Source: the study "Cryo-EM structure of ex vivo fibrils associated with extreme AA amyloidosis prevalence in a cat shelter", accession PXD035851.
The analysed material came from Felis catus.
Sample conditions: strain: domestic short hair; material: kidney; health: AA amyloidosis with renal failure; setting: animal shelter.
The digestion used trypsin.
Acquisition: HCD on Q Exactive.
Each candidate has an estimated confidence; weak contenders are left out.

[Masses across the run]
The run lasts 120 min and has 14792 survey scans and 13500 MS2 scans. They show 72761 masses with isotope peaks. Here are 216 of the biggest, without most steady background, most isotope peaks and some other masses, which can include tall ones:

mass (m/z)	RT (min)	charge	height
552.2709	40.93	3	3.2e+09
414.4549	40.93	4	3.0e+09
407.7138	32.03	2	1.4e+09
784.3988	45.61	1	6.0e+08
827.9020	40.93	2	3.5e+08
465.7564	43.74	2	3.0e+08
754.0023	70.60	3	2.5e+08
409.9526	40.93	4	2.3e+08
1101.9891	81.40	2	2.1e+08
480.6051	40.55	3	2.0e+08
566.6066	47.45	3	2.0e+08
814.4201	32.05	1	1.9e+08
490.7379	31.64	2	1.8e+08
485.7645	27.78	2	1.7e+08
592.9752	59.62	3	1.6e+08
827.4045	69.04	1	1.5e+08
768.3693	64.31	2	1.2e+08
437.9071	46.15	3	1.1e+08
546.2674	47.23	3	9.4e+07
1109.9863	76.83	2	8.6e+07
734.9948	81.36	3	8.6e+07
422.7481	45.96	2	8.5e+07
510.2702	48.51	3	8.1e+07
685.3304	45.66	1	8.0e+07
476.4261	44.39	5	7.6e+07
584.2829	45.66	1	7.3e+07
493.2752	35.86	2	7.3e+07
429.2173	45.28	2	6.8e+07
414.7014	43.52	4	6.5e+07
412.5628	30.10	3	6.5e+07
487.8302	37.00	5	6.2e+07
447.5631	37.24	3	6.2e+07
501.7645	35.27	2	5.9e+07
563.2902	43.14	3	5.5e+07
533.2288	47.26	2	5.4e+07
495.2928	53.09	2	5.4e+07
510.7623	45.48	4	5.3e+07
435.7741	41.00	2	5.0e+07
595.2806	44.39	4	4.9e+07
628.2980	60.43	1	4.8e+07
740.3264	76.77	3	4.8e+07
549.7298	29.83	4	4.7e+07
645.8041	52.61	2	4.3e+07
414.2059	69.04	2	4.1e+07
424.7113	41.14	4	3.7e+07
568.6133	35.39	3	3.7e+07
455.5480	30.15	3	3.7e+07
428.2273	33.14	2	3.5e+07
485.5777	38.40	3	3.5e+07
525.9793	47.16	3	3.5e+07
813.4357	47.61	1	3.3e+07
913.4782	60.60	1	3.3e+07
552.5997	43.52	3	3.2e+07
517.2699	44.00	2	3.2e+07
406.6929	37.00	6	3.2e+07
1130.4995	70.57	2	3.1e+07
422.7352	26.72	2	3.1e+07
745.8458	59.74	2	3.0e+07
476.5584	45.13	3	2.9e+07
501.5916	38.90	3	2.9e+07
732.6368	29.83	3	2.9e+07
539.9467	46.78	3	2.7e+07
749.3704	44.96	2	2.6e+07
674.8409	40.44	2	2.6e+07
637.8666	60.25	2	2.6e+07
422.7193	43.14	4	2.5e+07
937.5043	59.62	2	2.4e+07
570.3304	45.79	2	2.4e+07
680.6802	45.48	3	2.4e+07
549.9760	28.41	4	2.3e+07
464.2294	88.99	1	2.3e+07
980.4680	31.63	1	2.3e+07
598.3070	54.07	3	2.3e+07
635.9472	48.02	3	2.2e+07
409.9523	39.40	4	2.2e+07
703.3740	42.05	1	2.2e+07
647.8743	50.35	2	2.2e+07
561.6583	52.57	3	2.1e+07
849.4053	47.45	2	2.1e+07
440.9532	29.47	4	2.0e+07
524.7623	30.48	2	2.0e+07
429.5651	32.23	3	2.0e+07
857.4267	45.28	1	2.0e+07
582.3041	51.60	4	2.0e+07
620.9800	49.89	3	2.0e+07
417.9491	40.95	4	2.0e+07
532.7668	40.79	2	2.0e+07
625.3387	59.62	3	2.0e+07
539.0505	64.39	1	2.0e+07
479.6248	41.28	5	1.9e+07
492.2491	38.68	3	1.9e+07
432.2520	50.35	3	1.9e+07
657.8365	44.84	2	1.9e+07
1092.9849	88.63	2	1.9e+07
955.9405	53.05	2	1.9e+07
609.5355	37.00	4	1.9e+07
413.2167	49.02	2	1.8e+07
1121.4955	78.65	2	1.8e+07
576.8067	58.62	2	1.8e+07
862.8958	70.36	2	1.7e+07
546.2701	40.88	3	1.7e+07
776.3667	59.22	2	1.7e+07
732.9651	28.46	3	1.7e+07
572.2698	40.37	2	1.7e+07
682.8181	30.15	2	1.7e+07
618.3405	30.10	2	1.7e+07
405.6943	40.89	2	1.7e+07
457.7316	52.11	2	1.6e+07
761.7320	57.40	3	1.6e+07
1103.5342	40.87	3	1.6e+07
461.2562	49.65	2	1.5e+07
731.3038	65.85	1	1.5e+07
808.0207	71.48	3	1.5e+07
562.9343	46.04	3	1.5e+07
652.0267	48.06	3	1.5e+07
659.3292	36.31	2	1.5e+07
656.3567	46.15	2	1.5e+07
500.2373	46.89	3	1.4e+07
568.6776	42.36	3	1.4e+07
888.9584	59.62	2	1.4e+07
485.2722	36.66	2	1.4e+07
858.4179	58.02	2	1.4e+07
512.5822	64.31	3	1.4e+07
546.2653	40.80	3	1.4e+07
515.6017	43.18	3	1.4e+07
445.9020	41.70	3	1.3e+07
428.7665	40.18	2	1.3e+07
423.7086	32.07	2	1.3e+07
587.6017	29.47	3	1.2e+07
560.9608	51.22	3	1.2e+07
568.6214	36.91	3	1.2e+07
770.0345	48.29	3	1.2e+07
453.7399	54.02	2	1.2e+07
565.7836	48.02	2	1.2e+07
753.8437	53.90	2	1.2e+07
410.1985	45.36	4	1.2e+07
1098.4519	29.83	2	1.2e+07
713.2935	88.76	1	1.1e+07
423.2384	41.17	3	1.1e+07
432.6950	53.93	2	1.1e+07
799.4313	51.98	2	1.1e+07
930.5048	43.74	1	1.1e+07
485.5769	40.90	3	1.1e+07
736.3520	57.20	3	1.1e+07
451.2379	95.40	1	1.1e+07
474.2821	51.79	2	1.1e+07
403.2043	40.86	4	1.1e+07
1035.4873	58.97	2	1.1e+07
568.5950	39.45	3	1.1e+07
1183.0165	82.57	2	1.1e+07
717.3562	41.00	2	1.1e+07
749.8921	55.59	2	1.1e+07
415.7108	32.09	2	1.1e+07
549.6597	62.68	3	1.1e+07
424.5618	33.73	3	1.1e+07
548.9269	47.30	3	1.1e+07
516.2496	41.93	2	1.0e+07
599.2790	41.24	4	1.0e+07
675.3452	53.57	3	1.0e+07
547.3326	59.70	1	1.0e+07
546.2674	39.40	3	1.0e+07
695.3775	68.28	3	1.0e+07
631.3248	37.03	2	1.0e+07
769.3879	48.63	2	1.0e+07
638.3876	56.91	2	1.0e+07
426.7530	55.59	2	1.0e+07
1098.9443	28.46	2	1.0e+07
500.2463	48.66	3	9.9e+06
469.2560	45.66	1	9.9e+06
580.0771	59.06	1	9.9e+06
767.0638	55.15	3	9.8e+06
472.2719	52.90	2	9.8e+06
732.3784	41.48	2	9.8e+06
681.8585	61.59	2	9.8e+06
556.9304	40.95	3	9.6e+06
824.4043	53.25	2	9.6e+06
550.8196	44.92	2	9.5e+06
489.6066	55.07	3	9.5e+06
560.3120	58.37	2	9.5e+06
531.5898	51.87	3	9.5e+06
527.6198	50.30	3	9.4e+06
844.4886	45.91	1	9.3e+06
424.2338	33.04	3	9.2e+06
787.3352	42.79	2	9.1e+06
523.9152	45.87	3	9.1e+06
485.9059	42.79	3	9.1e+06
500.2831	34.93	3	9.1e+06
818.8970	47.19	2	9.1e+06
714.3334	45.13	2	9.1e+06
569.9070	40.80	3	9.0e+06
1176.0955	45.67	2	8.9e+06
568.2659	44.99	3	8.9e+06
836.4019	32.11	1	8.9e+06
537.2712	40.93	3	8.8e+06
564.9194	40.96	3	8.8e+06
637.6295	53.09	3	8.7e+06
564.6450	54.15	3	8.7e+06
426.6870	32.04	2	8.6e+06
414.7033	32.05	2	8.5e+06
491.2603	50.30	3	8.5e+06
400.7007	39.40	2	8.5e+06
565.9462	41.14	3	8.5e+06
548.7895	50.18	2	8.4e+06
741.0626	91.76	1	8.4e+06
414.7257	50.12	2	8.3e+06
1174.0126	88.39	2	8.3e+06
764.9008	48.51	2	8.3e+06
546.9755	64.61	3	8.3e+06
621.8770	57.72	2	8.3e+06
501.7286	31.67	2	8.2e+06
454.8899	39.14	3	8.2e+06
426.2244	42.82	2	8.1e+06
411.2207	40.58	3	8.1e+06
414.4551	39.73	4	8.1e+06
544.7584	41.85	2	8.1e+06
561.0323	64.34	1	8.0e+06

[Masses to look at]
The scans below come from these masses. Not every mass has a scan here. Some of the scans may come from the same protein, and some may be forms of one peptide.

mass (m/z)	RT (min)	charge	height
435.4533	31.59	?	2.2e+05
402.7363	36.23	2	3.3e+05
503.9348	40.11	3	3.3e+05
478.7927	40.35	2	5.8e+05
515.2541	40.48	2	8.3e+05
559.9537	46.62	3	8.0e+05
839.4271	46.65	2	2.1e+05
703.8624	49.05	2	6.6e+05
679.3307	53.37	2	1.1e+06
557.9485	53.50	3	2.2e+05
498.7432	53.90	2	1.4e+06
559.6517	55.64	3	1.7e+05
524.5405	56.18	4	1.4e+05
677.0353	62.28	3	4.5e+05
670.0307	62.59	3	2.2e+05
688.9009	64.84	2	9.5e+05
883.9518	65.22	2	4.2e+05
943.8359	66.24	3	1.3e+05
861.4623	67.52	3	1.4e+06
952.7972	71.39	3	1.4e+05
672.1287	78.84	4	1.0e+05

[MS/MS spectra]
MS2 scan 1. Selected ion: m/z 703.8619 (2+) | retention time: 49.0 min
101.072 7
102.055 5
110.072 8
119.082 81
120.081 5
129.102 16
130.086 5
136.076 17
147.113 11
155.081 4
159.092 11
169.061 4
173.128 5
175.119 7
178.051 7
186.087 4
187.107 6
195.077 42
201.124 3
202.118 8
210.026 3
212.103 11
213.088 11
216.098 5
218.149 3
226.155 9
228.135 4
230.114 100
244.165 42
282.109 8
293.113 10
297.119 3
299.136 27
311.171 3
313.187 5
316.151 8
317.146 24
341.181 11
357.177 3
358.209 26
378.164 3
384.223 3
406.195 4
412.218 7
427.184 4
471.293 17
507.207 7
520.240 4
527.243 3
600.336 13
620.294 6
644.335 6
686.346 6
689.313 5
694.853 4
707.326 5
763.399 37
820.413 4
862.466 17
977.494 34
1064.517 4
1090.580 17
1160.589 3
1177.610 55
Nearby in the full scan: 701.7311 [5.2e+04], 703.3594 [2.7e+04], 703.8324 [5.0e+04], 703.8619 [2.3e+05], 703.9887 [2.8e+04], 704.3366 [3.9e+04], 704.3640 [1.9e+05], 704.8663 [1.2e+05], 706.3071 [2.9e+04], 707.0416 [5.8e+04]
Assignments: {"y_1 +K": 147.11, "y_2 +P": 244.17, "y_3 +N": 358.21, "y_4 +L": 471.29, "y_5 +E": 600.34, "y_6 +Y": 763.40, "y_7 +V": 862.47, "y_8 +D": 977.49, "y_9 +L": 1090.58, "y_10 +S": 1177.61, "b_2 +TQ": 230.11, "b_3 +S": 317.15, "y_1-H2O": 129.10, "y_1-NH3": 130.09, "y_2-H2O": 226.16, "y_3-NH3": 341.18, "y_10-NH3": 1160.59, "b_2-H2O": 212.10, "b_2-NH3": 213.09, "b_3-H2O": 299.14, "b_4-H2O": 412.22, "b_5-H2O": 527.24, "a_2": 202.12, "p-H2O(2+)": 694.85, "int. SL-CO": 173.13, "int. SL": 201.12, "int. QS": 216.10, "int. LN": 228.14, "int. YE": 293.11, "int. SLD": 316.15, "int. ELN": 357.18, "int. DVY": 378.16, "int. YEL": 406.20, "int. DVYE": 507.21, "int. YELN": 520.24, "imm. Q": 101.07, "imm. E": 102.06, "imm. Y": 136.08}
Candidates, best first:
#1 TQSLDVYELNPK (confident)
Protein: Acid ceramidase (ASAH1, A0ABI7WUS1)

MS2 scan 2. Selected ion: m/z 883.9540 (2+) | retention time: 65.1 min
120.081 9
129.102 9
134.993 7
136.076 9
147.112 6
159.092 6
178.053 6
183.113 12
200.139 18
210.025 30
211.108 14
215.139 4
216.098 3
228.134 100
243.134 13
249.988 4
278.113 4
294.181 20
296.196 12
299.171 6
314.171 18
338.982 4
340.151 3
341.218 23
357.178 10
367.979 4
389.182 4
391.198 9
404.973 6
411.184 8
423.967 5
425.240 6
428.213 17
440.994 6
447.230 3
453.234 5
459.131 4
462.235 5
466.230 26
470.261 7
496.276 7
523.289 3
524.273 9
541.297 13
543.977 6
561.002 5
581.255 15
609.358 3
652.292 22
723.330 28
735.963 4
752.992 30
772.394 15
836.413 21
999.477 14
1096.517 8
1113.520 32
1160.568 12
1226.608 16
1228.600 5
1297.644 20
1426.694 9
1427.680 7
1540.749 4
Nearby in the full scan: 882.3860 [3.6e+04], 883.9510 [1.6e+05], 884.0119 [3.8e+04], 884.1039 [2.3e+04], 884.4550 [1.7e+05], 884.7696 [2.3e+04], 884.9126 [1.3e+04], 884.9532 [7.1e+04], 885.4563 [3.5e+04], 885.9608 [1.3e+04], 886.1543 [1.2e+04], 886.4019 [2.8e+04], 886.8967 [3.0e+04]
Assignments: {"y_1 +K": 147.11, "y_2 +F": 294.18, "y_4 +GD": 466.23, "y_5 +D": 581.26, "y_6 +A": 652.29, "y_7 +A": 723.33, "y_8 +L": 836.41, "y_9 +Y": 999.48, "y_10 +N": 1113.52, "y_11 +I": 1226.61, "y_12 +A": 1297.64, "y_13 +E": 1426.69, "b_2 +LN": 228.13, "b_3 +L": 341.22, "b_4 +E": 470.26, "b_5 +A": 541.30, "y_1-H2O": 129.10, "y_3-H2O": 391.20, "b_2-NH3": 211.11, "b_4-NH3": 453.23, "b_5-H2O": 523.29, "b_5-NH3": 524.27, "a_2": 200.14, "int. LE-CO": 215.14, "int. LE": 243.13, "int. NY": 278.11, "int. AIN": 299.17, "int. LEA": 314.17, "int. NLE": 357.18, "int. NLEA": 428.21, "int. AINY": 462.24, "imm. F": 120.08, "imm. Y": 136.08}
Candidates, best first:
#1 LNLEAINYLAADGDFK (confident)
Protein: Galectin (LGALS1, A0ABI8A288)

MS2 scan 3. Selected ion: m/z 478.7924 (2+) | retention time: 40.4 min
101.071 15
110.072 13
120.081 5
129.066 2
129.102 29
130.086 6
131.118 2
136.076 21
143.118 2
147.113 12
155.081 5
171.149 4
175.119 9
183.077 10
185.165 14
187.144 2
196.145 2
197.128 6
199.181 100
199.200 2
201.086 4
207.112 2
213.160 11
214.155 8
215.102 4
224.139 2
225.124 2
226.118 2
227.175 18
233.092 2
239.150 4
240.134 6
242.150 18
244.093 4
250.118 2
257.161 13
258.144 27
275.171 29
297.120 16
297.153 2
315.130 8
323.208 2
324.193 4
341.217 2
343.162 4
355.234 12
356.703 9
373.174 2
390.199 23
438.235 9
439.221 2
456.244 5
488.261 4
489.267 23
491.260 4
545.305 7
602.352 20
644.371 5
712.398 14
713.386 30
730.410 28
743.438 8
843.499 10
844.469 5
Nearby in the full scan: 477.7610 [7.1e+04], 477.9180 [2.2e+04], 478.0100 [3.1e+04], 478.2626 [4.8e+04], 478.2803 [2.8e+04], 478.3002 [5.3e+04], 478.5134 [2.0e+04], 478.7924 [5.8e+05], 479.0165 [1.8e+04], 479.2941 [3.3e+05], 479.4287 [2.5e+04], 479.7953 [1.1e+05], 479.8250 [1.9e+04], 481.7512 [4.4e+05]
Assignments: {"y_1 +K": 147.11, "y_2 +Q": 275.17, "y_3 +D": 390.20, "y_4 +V": 489.27, "y_5 +I": 602.35, "y_6 +Q": 730.41, "y_7 +I": 843.50, "b_2 +II": 227.18, "b_3 +Q": 355.23, "y_1-H2O": 129.10, "y_1-NH3": 130.09, "y_2-H2O": 257.16, "y_2-NH3": 258.14, "y_3-NH3": 373.17, "y_6-H2O": 712.40, "y_6-NH3": 713.39, "y_6-H2O(2+)": 356.70, "a_2": 199.18, "int. IV-CO": 185.17, "int. IV": 213.16, "int. IQ-CO": 214.16, "int. VD": 215.10, "int. IQ": 242.15, "int. DQ": 244.09, "int. QIV": 341.22, "int. VDQ": 343.16, "int. QIVD": 456.24, "imm. Q": 101.07}
Candidates, best first:
#1 IIQIVDQK (confident)
Protein: Acid ceramidase (ASAH1, A0ABI7WUS1)

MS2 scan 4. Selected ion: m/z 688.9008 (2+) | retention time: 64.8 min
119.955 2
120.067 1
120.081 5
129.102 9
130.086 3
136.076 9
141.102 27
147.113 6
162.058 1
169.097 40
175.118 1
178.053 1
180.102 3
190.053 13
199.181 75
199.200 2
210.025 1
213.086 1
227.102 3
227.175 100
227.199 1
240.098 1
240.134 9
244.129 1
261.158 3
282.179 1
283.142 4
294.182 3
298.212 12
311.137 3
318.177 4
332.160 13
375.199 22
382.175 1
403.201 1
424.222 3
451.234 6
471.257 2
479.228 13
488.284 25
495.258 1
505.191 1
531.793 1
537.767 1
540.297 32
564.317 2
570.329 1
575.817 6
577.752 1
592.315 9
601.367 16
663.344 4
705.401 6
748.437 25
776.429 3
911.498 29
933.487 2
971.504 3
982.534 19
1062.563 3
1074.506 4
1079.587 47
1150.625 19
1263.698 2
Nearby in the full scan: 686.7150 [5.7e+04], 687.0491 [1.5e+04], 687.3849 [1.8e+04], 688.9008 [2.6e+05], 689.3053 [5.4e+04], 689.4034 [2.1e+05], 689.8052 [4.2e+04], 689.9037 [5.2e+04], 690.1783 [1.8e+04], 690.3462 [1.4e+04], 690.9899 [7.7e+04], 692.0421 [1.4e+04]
Assignments: {"y_1 +K": 147.11, "y_2 +N": 261.16, "y_3 +G": 318.18, "y_4 +G": 375.20, "y_5 +L": 488.28, "y_6 +I": 601.37, "y_7 +F": 748.44, "y_8 +Y": 911.50, "y_9 +A": 982.53, "y_10 +P": 1079.59, "y_10(2+)": 540.30, "y_11 +A": 1150.63, "y_11(2+)": 575.82, "y_12 +L": 1263.70, "b_2 +IL": 227.18, "b_3 +A": 298.21, "b_7": 776.43, "y_1-H2O": 129.10, "y_1-NH3": 130.09, "y_2-NH3": 244.13, "y_5-NH3": 471.26, "y_10-NH3": 1062.56, "a_2": 199.18, "int. AP-CO": 141.10, "int. AP": 169.10, "int. APA": 240.13, "int. LAP": 282.18, "int. YF-CO": 283.14, "int. YF": 311.14, "int. PAY": 332.16, "int. AYF": 382.18, "int. APAY": 403.20, "int. YFI": 424.22, "int. PAYF": 479.23, "int. AYFI": 495.26, "int. PAYFI": 592.32, "int. PAYFIL": 705.40, "imm. F": 120.08, "imm. Y": 136.08}
Candidates, best first:
#1 ILAPAYFILGGNK (confident)
Protein: Acid ceramidase (ASAH1, A0ABI7WUS1)

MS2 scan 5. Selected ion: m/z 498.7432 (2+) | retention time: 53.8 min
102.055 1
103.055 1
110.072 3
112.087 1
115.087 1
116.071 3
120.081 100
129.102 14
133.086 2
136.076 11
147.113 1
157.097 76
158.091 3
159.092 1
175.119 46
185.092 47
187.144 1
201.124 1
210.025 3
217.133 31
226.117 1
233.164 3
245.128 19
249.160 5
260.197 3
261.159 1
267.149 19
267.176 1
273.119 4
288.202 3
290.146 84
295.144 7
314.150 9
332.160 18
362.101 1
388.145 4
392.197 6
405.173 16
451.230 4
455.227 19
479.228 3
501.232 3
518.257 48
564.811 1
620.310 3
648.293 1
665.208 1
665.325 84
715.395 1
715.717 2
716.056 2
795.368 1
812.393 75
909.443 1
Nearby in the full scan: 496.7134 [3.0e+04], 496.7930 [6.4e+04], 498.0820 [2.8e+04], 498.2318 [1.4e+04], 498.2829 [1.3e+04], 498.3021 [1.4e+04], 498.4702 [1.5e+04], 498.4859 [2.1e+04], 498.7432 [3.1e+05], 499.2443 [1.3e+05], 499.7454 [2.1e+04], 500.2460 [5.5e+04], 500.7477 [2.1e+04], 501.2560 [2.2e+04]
Assignments: {"y_1 +R": 175.12, "y_2 +D": 290.15, "y_3 +D": 405.17, "y_4 +L": 518.26, "y_5 +F": 665.33, "y_6 +F": 812.39, "y_7 +P": 909.44, "y_7(2+)": 455.23, "b_2 +SP": 185.09, "b_3 +F": 332.16, "b_4 +F": 479.23, "y_1-NH3": 158.09, "y_2-NH3": 273.12, "y_3-NH3": 388.15, "y_4-NH3": 501.23, "y_5-NH3": 648.29, "y_6-NH3": 795.37, "b_3-H2O": 314.15, "a_2": 157.10, "int. PF-CO": 217.13, "int. FL-CO": 233.16, "int. PF": 245.13, "int. FL": 261.16, "int. FF-CO": 267.15, "int. FF": 295.14, "int. PFF": 392.20, "int. PFFLD": 620.31, "imm. R-NH3": 112.09, "imm. F": 120.08}
Candidates, best first:
#1 SPFFLDDR (confident)
Protein: Acid ceramidase (ASAH1, A0ABI7WUS1)

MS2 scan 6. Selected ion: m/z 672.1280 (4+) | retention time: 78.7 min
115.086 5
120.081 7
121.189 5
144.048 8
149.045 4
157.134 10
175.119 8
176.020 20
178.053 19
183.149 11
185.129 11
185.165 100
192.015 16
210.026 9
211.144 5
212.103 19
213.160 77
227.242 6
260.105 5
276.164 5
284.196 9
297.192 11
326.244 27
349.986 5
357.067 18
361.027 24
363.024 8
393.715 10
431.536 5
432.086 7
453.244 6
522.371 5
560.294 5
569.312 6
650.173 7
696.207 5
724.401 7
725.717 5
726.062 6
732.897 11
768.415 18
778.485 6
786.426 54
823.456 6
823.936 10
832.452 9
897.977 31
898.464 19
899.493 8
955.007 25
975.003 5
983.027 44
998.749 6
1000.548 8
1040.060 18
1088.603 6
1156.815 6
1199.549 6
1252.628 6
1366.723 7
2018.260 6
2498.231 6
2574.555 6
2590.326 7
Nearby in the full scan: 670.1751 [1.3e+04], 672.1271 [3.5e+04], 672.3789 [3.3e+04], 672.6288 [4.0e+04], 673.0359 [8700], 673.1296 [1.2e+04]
Assignments: {"y_1 +R": 175.12, "y_2 +T": 276.16, "y_6": 786.43, "y_6(2+)": 393.72, "y_7 +I": 899.49, "y_8 +T": 1000.55, "y_9(2+) +H": 569.31, "y_10 +D": 1252.63, "y_12(2+) +VL": 732.90, "y_13(2+) +A": 768.42, "y_14(2+) +Q": 832.45, "y_15(2+) +M": 897.98, "y_17(2+) +GL": 983.03, "y_19(3+) +PL": 725.72, "b_2 +LV": 213.16, "b_3 +L": 326.24, "b_9": 778.49, "y_12-NH3(2+)": 724.40, "y_14-H2O(2+)": 823.46, "y_14-NH3(2+)": 823.94, "a_2": 185.17, "int. LA-CO": 157.13, "int. PL-CO": 183.15, "int. LA": 185.13, "int. PL": 211.14, "int. GGP": 212.10, "int. MQ": 260.11, "int. VLA": 284.20}
Candidates, best first:
#1 LVLAGGPLGLMQAVLDHTIPYLHTR (confident)
Protein: Isovaleryl-CoA dehydrogenase, mitochondrial (IVD, A0ABI7Y7Z3)

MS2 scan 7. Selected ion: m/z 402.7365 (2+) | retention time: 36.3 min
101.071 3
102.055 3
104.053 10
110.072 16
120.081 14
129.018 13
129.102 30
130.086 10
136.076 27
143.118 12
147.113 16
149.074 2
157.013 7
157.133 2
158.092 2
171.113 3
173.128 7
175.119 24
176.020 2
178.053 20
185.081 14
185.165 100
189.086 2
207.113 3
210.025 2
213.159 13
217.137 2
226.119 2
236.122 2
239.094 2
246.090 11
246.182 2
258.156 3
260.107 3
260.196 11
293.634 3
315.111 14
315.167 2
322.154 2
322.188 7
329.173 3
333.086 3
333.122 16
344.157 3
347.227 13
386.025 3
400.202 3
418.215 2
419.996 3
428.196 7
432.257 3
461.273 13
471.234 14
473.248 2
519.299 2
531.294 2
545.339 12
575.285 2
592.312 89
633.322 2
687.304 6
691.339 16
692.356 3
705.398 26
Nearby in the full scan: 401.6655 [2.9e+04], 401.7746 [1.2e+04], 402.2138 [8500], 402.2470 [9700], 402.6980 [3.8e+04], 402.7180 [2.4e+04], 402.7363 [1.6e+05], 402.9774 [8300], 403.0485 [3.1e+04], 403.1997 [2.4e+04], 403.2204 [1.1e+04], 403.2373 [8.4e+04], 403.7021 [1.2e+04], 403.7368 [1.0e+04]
Assignments: {"y_1 +K": 147.11, "y_2 +L": 260.20, "y_3 +S": 347.23, "y_4 +N": 461.27, "y_5 +M": 592.31, "y_6 +I": 705.40, "b_2 +VI": 213.16, "y_1-H2O": 129.10, "y_1-NH3": 130.09, "y_5-NH3": 575.29, "a_2": 185.17, "int. MN": 246.09, "int. MNS-H2O": 315.11, "int. NSL": 315.17, "int. MNS": 333.12, "imm. M": 104.05}
Candidates, best first:
#1 VIMNSLK (confident)
Protein: Acid ceramidase (ASAH1, A0ABI7WUS1)

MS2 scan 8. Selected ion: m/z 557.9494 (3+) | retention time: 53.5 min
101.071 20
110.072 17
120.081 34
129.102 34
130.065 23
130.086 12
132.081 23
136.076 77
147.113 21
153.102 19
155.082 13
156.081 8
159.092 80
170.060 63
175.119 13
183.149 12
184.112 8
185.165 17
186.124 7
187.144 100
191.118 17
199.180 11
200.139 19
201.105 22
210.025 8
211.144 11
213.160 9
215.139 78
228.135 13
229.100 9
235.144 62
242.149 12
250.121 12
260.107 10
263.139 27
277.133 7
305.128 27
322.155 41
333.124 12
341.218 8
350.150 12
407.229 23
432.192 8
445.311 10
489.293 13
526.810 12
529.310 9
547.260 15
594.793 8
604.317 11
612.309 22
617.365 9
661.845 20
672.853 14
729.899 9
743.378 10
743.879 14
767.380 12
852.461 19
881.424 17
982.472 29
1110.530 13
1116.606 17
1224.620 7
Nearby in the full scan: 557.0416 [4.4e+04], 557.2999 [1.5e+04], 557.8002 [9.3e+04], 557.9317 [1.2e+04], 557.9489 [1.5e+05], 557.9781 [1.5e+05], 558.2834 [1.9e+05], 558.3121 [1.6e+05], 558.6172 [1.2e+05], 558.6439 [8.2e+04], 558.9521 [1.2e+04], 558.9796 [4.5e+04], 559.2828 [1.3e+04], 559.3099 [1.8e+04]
Assignments: {"y_1 +K": 147.11, "y_3 +RW": 489.29, "y_4 +D": 604.32, "y_5 +Y": 767.38, "y_6 +N": 881.42, "y_7 +T": 982.47, "y_8 +Q": 1110.53, "y_9(2+) +L": 612.31, "y_10(2+) +V": 661.85, "y_11(2+) +Y": 743.38, "b_2 +WY": 350.15, "y_1-H2O": 129.10, "y_1-NH3": 130.09, "y_8-NH3(2+)": 547.26, "a_2": 322.16, "int. VLQ": 341.22, "imm. Q": 101.07, "imm. Y": 136.08, "imm. W": 159.09, "y_11(2+) iso1": 743.88}
Candidates, best first:
#1 WYVLQTNYDRWK (confident)
Protein: Acid ceramidase (ASAH1, A0ABI7WUS1)

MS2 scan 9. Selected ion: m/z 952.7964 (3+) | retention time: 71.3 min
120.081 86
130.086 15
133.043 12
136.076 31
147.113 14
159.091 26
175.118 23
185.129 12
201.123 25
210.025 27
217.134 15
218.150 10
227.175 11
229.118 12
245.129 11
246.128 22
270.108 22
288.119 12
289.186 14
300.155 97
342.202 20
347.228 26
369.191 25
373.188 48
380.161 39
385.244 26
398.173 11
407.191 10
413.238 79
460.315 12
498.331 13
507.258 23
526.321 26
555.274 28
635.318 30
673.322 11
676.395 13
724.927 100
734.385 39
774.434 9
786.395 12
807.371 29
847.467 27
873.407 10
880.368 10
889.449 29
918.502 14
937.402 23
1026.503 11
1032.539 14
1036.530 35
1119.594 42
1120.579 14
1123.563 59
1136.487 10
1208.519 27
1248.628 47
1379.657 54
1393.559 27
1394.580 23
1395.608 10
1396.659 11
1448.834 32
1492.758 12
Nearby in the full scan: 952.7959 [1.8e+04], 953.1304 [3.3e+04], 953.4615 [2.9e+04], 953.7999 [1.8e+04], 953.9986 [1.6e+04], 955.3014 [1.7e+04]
Assignments: {"y_1 +K": 147.11, "y_3 +TV": 347.23, "y_4 +L": 460.32, "y_7 +QAD": 774.43, "y_9 +FD": 1036.53, "y_10 +S": 1123.56, "y_12 +C[Carbamidomethyl]I": 1396.66, "b_3 +ESA": 288.12, "b_7": 807.37, "y_1-NH3": 130.09, "y_12-NH3": 1379.66, "b_3-H2O": 270.11, "int. VAE": 300.16, "int. PFQ": 373.19, "int. PGTVAE": 555.27, "imm. F": 120.08, "imm. C(cam)": 133.04}
Candidates, best first:
#1 ESAFPFQPGTVAEVC[Carbamidomethyl]ISFDQADLTVK (fairly confident)
Protein: Galectin (LGALS1, A0ABI8A288)

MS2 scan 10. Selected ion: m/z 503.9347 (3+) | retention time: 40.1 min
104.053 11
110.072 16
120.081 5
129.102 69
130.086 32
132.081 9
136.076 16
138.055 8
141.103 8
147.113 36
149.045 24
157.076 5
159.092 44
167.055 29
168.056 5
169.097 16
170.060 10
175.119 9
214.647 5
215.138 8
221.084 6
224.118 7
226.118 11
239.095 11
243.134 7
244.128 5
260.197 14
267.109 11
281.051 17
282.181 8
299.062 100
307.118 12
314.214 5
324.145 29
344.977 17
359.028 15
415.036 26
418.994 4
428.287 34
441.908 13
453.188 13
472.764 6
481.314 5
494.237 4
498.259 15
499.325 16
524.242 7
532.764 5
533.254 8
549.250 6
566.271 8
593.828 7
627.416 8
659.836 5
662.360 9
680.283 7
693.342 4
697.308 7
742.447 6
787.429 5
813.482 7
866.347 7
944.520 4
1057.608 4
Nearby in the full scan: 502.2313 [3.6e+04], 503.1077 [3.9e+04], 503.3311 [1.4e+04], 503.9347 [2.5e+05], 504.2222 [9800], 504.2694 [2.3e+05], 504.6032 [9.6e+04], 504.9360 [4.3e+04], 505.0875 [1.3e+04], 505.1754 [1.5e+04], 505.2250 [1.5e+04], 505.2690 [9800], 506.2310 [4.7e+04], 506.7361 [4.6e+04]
Assignments: {"y_1 +K": 147.11, "y_2 +L": 260.20, "y_4 +PA": 428.29, "y_4(2+)": 214.65, "y_5 +A": 499.33, "y_6 +K": 627.42, "y_6(2+)": 314.21, "y_7 +D": 742.45, "y_8 +A": 813.48, "y_9 +M": 944.52, "y_9(2+)": 472.76, "y_10 +L": 1057.61, "y_11(2+) +E": 593.83, "y_12(2+) +H": 662.36, "y_12(3+)": 441.91, "b_2 +WH": 324.15, "b_3 +E": 453.19, "b_4 +L": 566.27, "b_5 +M": 697.31, "y_1-H2O": 129.10, "y_1-NH3": 130.09, "p-NH3(3+)": 498.26, "int. PAL": 282.18, "imm. M": 104.05, "imm. H": 110.07, "imm. W": 159.09}
Candidates, best first:
#1 WHELMADKAPALK (confident)
Protein: Acid ceramidase (ASAH1, A0ABI7WUS1)

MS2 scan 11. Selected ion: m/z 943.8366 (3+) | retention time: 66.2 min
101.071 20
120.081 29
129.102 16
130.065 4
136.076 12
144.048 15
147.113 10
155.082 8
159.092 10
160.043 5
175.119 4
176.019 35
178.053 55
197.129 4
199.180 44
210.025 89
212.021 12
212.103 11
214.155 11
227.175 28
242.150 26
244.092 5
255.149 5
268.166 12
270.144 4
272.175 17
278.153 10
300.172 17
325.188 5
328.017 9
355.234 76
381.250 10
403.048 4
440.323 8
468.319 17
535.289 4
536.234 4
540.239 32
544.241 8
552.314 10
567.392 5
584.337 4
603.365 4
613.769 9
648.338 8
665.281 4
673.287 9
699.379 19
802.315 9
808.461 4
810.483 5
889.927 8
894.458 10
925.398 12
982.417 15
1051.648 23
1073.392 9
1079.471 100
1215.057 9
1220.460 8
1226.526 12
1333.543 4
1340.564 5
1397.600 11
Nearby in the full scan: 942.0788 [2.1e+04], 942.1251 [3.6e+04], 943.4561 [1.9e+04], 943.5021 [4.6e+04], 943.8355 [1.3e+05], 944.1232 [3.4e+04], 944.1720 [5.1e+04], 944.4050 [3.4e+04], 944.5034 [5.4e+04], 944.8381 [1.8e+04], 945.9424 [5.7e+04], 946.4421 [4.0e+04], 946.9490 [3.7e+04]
Assignments: {"y_1 +K": 147.11, "y_2 +M": 278.15, "y_4 +EE": 536.23, "y_5 +E": 665.28, "y_7 +PY": 925.40, "y_8 +G": 982.42, "y_9 +P": 1079.47, "y_9(2+)": 540.24, "y_10 +F": 1226.53, "y_10(2+)": 613.77, "y_11 +N": 1340.56, "y_12 +G": 1397.60, "b_2 +II": 227.18, "b_3 +Q": 355.23, "b_4 +I": 468.32, "b_5 +V": 567.39, "b_7 +DQ": 810.48, "b_9 +KL": 1051.65, "b_11(2+) +PG": 603.37, "y_1-H2O": 129.10, "a_2": 199.18, "a_4": 440.32, "int. PG": 155.08, "int. IQ-CO": 214.16, "int. IQ": 242.15, "int. DQ": 244.09, "int. LPG": 268.17, "int. LPGL": 381.25, "int. PGPYE": 544.24, "int. PGLLGN": 552.31, "int. PGPYEE": 673.29, "imm. Q": 101.07, "imm. F": 120.08, "imm. Y": 136.08}
Candidates, best first:
#1 IIQIVDQKLPGLLGNFPGPYEEEMK picked at isotope +1 (confident)
Protein: Acid ceramidase (ASAH1, A0ABI7WUS1)

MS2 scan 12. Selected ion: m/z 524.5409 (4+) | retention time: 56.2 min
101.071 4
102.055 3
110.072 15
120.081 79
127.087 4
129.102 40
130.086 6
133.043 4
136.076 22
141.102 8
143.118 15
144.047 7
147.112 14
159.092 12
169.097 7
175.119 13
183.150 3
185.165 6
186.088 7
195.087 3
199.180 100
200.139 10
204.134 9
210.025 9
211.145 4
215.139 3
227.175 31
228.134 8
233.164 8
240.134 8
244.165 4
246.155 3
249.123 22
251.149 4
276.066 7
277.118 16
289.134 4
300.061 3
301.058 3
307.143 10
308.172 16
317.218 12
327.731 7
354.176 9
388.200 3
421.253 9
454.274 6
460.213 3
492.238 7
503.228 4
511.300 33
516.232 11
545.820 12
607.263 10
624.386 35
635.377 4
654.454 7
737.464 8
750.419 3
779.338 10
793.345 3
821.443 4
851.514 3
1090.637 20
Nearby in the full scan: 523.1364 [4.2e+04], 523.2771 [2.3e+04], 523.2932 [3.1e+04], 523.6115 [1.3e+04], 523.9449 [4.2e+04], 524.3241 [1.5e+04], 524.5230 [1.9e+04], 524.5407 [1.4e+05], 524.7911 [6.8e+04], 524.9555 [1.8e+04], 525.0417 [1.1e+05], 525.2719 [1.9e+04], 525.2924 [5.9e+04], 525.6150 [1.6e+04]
Assignments: {"y_1 +K": 147.11, "y_2 +G": 204.13, "y_3 +L": 317.22, "y_4 +H": 454.27, "y_5 +G": 511.30, "y_6 +L": 624.39, "y_7 +I": 737.46, "y_8 +N": 851.51, "y_11 +PAA": 1090.64, "y_11(2+)": 545.82, "b_2 +LI": 227.18, "b_15(2+)": 821.44, "y_1-H2O": 129.10, "y_1-NH3": 130.09, "a_2": 199.18, "int. PA-CO": 141.10, "int. PA": 169.10, "int. AN": 186.09, "int. GH": 195.09, "int. NI-CO": 200.14, "int. NI": 228.13, "int. PAA": 240.13, "int. FE-CO": 249.12, "int. HL": 251.15, "int. DC[Carbamidomethyl]": 276.07, "int. FE": 277.12, "int. C[Carbamidomethyl]K": 289.13, "int. LGH": 308.17, "int. PAAN": 354.18, "int. C[Carbamidomethyl]KV": 388.20, "int. ILGH": 421.25, "int. DC[Carbamidomethyl]KV": 503.23, "imm. E": 102.06, "imm. H": 110.07, "imm. F": 120.08, "imm. C(cam)": 133.04}
Candidates, best first:
#1 LIFEDC[Carbamidomethyl]KVPAANILGHLGK (confident)
Protein: Isovaleryl-CoA dehydrogenase, mitochondrial (IVD, A0ABI7Y7Z3)

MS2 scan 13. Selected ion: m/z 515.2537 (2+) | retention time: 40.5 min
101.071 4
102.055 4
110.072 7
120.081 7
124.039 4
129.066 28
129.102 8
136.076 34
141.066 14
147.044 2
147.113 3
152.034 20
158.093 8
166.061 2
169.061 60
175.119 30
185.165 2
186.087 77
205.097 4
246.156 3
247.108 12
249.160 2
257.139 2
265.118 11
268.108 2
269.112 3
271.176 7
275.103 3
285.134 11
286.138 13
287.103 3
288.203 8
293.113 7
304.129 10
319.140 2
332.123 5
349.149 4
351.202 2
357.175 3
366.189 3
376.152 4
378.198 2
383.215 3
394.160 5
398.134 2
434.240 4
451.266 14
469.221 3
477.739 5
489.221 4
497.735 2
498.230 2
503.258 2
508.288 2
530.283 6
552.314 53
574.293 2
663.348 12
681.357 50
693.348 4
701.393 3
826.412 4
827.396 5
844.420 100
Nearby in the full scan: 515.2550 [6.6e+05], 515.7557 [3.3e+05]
Assignments: {"y_1 +R": 175.12, "y_2 +L": 288.20, "y_3 +Y": 451.27, "y_4 +T": 552.31, "y_5 +E": 681.36, "y_6 +Y": 844.42, "b_2 +GQ": 186.09, "b_3 +Y": 349.15, "y_2-NH3": 271.18, "y_3-NH3": 434.24, "y_5-H2O": 663.35, "y_6-H2O": 826.41, "y_6-NH3": 827.40, "y_7-H2O(2+)": 477.74, "b_2-NH3": 169.06, "b_3-NH3": 332.12, "a_2": 158.09, "int. TY-H2O": 247.11, "int. TY": 265.12, "int. YE-H2O": 275.10, "int. YE": 293.11, "int. YET-H2O": 376.15, "int. YET": 394.16, "imm. Q": 101.07, "imm. E": 102.06, "imm. Y": 136.08}
Candidates, best first:
#1 GQYETYLR (confident)
Protein: Acid ceramidase (ASAH1, A0ABI7WUS1)

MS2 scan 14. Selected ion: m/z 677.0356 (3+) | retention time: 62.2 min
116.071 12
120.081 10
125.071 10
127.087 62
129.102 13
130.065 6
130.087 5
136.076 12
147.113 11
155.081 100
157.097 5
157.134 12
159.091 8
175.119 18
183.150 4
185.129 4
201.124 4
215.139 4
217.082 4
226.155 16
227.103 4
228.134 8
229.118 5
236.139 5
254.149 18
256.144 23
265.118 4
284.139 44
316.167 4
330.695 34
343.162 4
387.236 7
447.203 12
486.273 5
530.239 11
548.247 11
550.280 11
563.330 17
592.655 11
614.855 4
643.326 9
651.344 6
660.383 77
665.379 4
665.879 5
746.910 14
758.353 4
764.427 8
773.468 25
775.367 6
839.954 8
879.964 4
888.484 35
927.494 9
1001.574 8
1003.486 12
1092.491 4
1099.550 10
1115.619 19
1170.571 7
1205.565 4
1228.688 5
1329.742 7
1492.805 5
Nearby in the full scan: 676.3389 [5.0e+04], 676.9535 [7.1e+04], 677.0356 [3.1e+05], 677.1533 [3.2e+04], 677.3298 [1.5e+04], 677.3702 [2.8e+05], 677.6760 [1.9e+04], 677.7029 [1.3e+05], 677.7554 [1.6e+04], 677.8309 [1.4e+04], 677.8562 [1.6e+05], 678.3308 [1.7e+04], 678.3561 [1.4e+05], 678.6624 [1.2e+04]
Assignments: {"y_1 +R": 175.12, "y_4 +PYK": 563.33, "y_5 +P": 660.38, "y_5(2+)": 330.70, "y_6 +L": 773.47, "y_6(2+)": 387.24, "y_7 +D": 888.48, "y_8 +L": 1001.57, "y_9 +N": 1115.62, "y_10(2+) +I": 614.86, "y_11 +T": 1329.74, "y_11(2+)": 665.38, "y_12 +Y": 1492.81, "y_12(2+)": 746.91, "y_13(2+) +W": 839.95, "y_14(3+) +P": 592.66, "b_2 +GP": 155.08, "b_3 +V": 254.15, "y_14-NH3(2+)": 879.96, "b_3-H2O": 236.14, "a_2": 127.09, "a_3": 226.16, "int. LD-CO": 201.12, "int. TI": 215.14, "int. IN": 228.13, "int. LD": 229.12, "int. PW-CO": 256.14, "int. YT": 265.12, "int. PW": 284.14, "int. NLD": 343.16, "int. PWY": 447.20, "int. PPYK": 486.27, "int. PWYT": 548.25, "int. PVPWY": 643.33, "imm. Y": 136.08, "imm. W": 159.09, "y_11(2+) iso1": 665.88}
Candidates, best first:
#1 GPVPWYTINLDLPPYKR (confident)
Protein: Acid ceramidase (ASAH1, A0ABI7WUS1)
Further peaks fit a co-eluting peptide: AIDQYIFELSR [z=2] - b_2 185.13, y_5 651.34, y_6 764.43, y_7 927.49, y_9 1170.57

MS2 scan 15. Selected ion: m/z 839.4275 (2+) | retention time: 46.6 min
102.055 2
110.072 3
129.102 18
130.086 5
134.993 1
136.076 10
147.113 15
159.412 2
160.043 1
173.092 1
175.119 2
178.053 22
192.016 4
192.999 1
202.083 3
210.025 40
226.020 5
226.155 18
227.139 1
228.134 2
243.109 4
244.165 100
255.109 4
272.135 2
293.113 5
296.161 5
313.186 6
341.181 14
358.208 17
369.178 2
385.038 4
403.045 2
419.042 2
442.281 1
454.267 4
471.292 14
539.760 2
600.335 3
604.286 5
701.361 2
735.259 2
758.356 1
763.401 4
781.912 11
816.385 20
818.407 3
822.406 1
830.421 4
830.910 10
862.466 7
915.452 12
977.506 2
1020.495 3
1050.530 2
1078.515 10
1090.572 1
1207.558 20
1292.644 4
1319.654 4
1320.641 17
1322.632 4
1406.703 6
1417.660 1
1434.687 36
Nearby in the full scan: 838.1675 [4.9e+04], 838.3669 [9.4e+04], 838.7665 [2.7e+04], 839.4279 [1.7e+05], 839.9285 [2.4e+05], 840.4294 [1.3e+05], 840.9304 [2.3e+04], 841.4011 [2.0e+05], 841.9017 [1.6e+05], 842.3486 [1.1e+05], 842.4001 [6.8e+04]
Compared with scan 1, this peptide measures about 271.13 Da heavier. Shared peaks include that scan's y_1, y_2, y_3, y_4, y_5, y_6, y_7 and y_9.
Assignments: {"y_1 +K": 147.11, "y_2 +P": 244.17, "y_3 +N": 358.21, "y_4 +L": 471.29, "y_5 +E": 600.34, "y_6 +Y": 763.40, "y_7 +V": 862.47, "y_9 +LD": 1090.57, "y_12 +TQS": 1406.70, "y_13(2+) +R": 781.91, "b_2 +DR": 272.14, "b_6": 701.36, "b_7 +D": 816.39, "b_8 +V": 915.45, "b_9 +Y": 1078.52, "b_9(2+)": 539.76, "b_10 +E": 1207.56, "b_10(2+)": 604.29, "b_11 +L": 1320.64, "b_12 +N": 1434.69, "y_1-H2O": 129.10, "y_1-NH3": 130.09, "y_2-H2O": 226.16, "y_2-NH3": 227.14, "y_3-NH3": 341.18, "y_4-NH3": 454.27, "b_2-NH3": 255.11, "b_12-NH3": 1417.66, "a_11": 1292.64, "p-H2O(2+)": 830.42, "p-NH3(2+)": 830.91, "int. LN": 228.13, "int. YE": 293.11, "imm. E": 102.06, "imm. Y": 136.08}
Candidates, best first:
#1 DRTQSLDVYELNPK (confident)
Protein: Acid ceramidase (ASAH1, A0ABI7WUS1)

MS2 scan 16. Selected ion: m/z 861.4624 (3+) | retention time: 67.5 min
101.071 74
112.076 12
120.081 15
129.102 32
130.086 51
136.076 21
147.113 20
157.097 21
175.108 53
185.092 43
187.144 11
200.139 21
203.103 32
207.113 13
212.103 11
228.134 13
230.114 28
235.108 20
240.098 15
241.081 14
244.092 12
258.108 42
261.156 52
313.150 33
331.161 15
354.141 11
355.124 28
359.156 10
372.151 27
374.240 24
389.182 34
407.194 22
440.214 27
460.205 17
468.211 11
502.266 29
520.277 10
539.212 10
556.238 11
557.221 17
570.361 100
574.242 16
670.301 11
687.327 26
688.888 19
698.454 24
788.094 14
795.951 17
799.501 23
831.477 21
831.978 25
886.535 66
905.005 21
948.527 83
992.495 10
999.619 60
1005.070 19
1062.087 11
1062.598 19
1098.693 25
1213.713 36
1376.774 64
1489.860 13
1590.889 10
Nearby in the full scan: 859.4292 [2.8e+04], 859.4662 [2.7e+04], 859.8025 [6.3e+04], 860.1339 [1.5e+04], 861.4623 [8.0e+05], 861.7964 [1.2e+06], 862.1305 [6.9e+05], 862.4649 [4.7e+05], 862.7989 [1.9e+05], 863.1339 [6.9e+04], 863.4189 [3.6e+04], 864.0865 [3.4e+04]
Assignments: {"y_1 +K": 147.11, "y_2 +N": 261.16, "y_3 +L": 374.24, "y_5 +PV": 570.36, "y_6 +K": 698.45, "y_7 +T": 799.50, "y_8 +S": 886.54, "y_9 +L": 999.62, "y_10 +V": 1098.69, "y_11 +D": 1213.71, "y_12 +Y": 1376.77, "y_12(2+)": 688.89, "y_13 +I": 1489.86, "y_14(2+) +T": 795.95, "y_15(2+) +A": 831.48, "y_16(2+) +F": 905.01, "y_17(2+) +S": 948.53, "y_18(2+) +I": 1005.07, "y_19(2+) +N": 1062.09, "b_2 +TT": 203.10, "b_3 +Q": 331.16, "b_4 +E": 460.21, "b_5 +N": 574.24, "b_6 +I": 687.33, "y_1-H2O": 129.10, "y_1-NH3": 130.09, "b_2-H2O": 185.09, "b_3-H2O": 313.15, "b_5-H2O": 556.24, "b_5-NH3": 557.22, "b_6-NH3": 670.30, "a_2": 175.11, "int. NI-CO": 200.14, "int. SF-CO": 207.11, "int. TQ-H2O": 212.10, "int. NI": 228.13, "int. TQ": 230.11, "int. SF": 235.11, "int. QE-H2O": 240.10, "int. EN": 244.09, "int. QE": 258.11, "int. QEN-H2O": 354.14, "int. TQE": 359.16, "int. QEN": 372.15, "int. SFAT": 407.19, "imm. Q": 101.07, "imm. F": 120.08, "imm. Y": 136.08, "y_15(2+) iso1": 831.98, "y_19(2+) iso1": 1062.60}
Candidates, best first:
#1 TTQENISFATIYDVLSTKPVLNK (confident)
Protein: Acid ceramidase (ASAH1, A0ABI7WUS1)

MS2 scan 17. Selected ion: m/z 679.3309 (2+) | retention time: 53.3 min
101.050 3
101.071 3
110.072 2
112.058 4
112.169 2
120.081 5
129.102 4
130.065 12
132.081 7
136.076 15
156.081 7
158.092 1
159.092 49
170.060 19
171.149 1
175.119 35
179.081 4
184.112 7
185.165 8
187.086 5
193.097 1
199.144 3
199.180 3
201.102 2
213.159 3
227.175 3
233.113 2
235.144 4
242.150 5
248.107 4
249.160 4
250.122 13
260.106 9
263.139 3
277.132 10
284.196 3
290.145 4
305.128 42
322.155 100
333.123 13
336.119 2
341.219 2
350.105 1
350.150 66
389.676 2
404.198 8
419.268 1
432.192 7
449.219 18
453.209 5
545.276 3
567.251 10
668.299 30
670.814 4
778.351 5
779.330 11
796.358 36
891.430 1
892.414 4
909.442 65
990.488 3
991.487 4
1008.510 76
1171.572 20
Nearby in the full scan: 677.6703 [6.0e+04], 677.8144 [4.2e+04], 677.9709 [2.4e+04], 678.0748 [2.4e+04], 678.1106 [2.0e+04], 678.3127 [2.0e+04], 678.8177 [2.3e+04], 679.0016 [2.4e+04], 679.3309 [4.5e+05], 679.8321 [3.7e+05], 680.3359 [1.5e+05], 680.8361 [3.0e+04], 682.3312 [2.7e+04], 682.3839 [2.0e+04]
Relative to scan 8, the neutral mass is about 314.18 Da lighter. Shared peaks include scan 8's b_2. Moved by the same mass: that scan's y_3 to 175.12 (y_1 here), y_4 to 290.15 (y_2 here), y_5 to 453.21 (y_3 here), y_6 to 567.25 (y_4 here), y_7 to 668.30 (y_5 here).
Assignments: {"y_1 +R": 175.12, "y_2 +D": 290.15, "y_3 +Y": 453.21, "y_4 +N": 567.25, "y_5 +T": 668.30, "y_6 +Q": 796.36, "y_7 +L": 909.44, "y_8 +V": 1008.51, "y_9 +Y": 1171.57, "b_2 +WY": 350.15, "b_3 +V": 449.22, "y_1-NH3": 158.09, "y_6-H2O": 778.35, "y_6-NH3": 779.33, "y_6-H2O(2+)": 389.68, "y_7-H2O": 891.43, "y_7-NH3": 892.41, "y_8-NH3": 991.49, "a_2": 322.16, "p-NH3(2+)": 670.81, "int. VL-CO": 185.17, "int. VL": 213.16, "int. YV-CO": 235.14, "int. LQ": 242.15, "int. YV": 263.14, "int. VLQ": 341.22, "imm. Q": 101.07, "imm. Y": 136.08, "imm. W": 159.09}
Candidates, best first:
#1 WYVLQTNYDR (confident)
Protein: Acid ceramidase (ASAH1, A0ABI7WUS1)

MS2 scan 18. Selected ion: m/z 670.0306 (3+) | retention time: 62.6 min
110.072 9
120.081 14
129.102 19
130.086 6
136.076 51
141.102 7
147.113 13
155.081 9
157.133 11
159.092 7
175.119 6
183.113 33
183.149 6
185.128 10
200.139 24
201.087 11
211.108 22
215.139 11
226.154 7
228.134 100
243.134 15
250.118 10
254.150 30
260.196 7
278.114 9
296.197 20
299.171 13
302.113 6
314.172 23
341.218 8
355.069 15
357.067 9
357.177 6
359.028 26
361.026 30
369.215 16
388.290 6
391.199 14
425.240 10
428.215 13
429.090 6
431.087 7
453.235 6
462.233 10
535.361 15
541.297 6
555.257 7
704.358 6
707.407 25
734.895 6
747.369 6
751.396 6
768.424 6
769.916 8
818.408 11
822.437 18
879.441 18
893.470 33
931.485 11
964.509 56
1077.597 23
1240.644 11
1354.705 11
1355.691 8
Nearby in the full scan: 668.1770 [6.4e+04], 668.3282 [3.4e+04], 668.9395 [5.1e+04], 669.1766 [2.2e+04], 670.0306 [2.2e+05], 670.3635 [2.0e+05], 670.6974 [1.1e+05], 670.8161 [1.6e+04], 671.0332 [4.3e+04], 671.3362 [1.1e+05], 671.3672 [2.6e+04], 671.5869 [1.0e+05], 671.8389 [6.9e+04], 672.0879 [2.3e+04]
Relative to scan 2, this peptide measures about 241.18 Da heavier. Shared peaks include that scan's b_2, b_3, b_5 and y_1. Shifted by that mass: scan 2's y_2 to 535.36 (y_4 here), y_4 to 707.41 (y_6 here), y_5 to 822.44 (y_7 here), y_6 to 893.47 (y_8 here), y_7 to 964.51 (y_9 here).
Assignments: {"y_1 +K": 147.11, "y_2 +I": 260.20, "y_3 +K": 388.29, "y_4 +F": 535.36, "y_6 +GD": 707.41, "y_7 +D": 822.44, "y_8 +A": 893.47, "y_9 +A": 964.51, "y_10 +L": 1077.60, "y_11 +Y": 1240.64, "y_12 +N": 1354.71, "y_14(2+) +AI": 769.92, "b_2 +LN": 228.13, "b_3 +L": 341.22, "b_5 +EA": 541.30, "b_7 +IN": 768.42, "b_8 +Y": 931.49, "y_1-H2O": 129.10, "y_1-NH3": 130.09, "b_2-NH3": 211.11, "b_4-NH3": 453.24, "b_7-NH3": 751.40, "a_2": 200.14, "int. AI-CO": 157.13, "int. AI": 185.13, "int. EA": 201.09, "int. LE-CO": 215.14, "int. LE": 243.13, "int. NY-CO": 250.12, "int. NY": 278.11, "int. AIN": 299.17, "int. LEA": 314.17, "int. NLE": 357.18, "int. INY": 391.20, "int. NLEA": 428.22, "int. AINY": 462.23, "imm. F": 120.08, "imm. Y": 136.08}
Candidates, best first:
#1 LNLEAINYLAADGDFKIK (confident)
Protein: Galectin (LGALS1, A0ABI8A288)

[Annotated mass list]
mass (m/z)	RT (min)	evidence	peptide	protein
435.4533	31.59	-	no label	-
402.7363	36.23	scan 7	VIMNSLK	ASAH1
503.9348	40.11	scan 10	WHELMADKAPALK	ASAH1
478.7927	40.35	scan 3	IIQIVDQK	ASAH1
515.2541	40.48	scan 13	GQYETYLR	ASAH1
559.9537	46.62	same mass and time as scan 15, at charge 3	DRTQSLDVYELNPK	ASAH1
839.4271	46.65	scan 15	DRTQSLDVYELNPK	ASAH1
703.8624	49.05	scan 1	TQSLDVYELNPK	ASAH1
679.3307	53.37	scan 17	WYVLQTNYDR	ASAH1
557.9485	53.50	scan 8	WYVLQTNYDRWK	ASAH1
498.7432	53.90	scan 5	SPFFLDDR	ASAH1
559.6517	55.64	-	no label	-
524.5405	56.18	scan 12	LIFEDC[Carbamidomethyl]KVPAANILGHLGK	IVD
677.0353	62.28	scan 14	GPVPWYTINLDLPPYKR	ASAH1
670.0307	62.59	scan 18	LNLEAINYLAADGDFKIK	LGALS1
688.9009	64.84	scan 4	ILAPAYFILGGNK	ASAH1
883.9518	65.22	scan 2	LNLEAINYLAADGDFK	LGALS1
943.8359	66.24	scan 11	IIQIVDQKLPGLLGNFPGPYEEEMK picked at isotope +1	ASAH1
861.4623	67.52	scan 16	TTQENISFATIYDVLSTKPVLNK	ASAH1
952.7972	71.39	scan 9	ESAFPFQPGTVAEVC[Carbamidomethyl]ISFDQADLTVK	LGALS1
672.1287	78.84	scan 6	LVLAGGPLGLMQAVLDHTIPYLHTR	IVD

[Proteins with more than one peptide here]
- Scans 1, 3, 4, 5, 7, 8, 10, 11, 13, 14, 15, 16 and 17: 13 peptides of Acid ceramidase (ASAH1, A0ABI7WUS1). These scans cover residues 79-115, 127-151, 309-321, 331-344, 348-367, 378-400 and 413-420 of its 429 residues.
- Scans 2, 9 and 18: 3 peptides of Galectin (LGALS1, A0ABI8A288). These scans cover residues 98-123 and 136-153 of its 158 residues.
- Scans 6 and 12: 2 peptides of Isovaleryl-CoA dehydrogenase, mitochondrial (IVD, A0ABI7Y7Z3). These scans cover residues 259-277 and 291-315 of its 429 residues.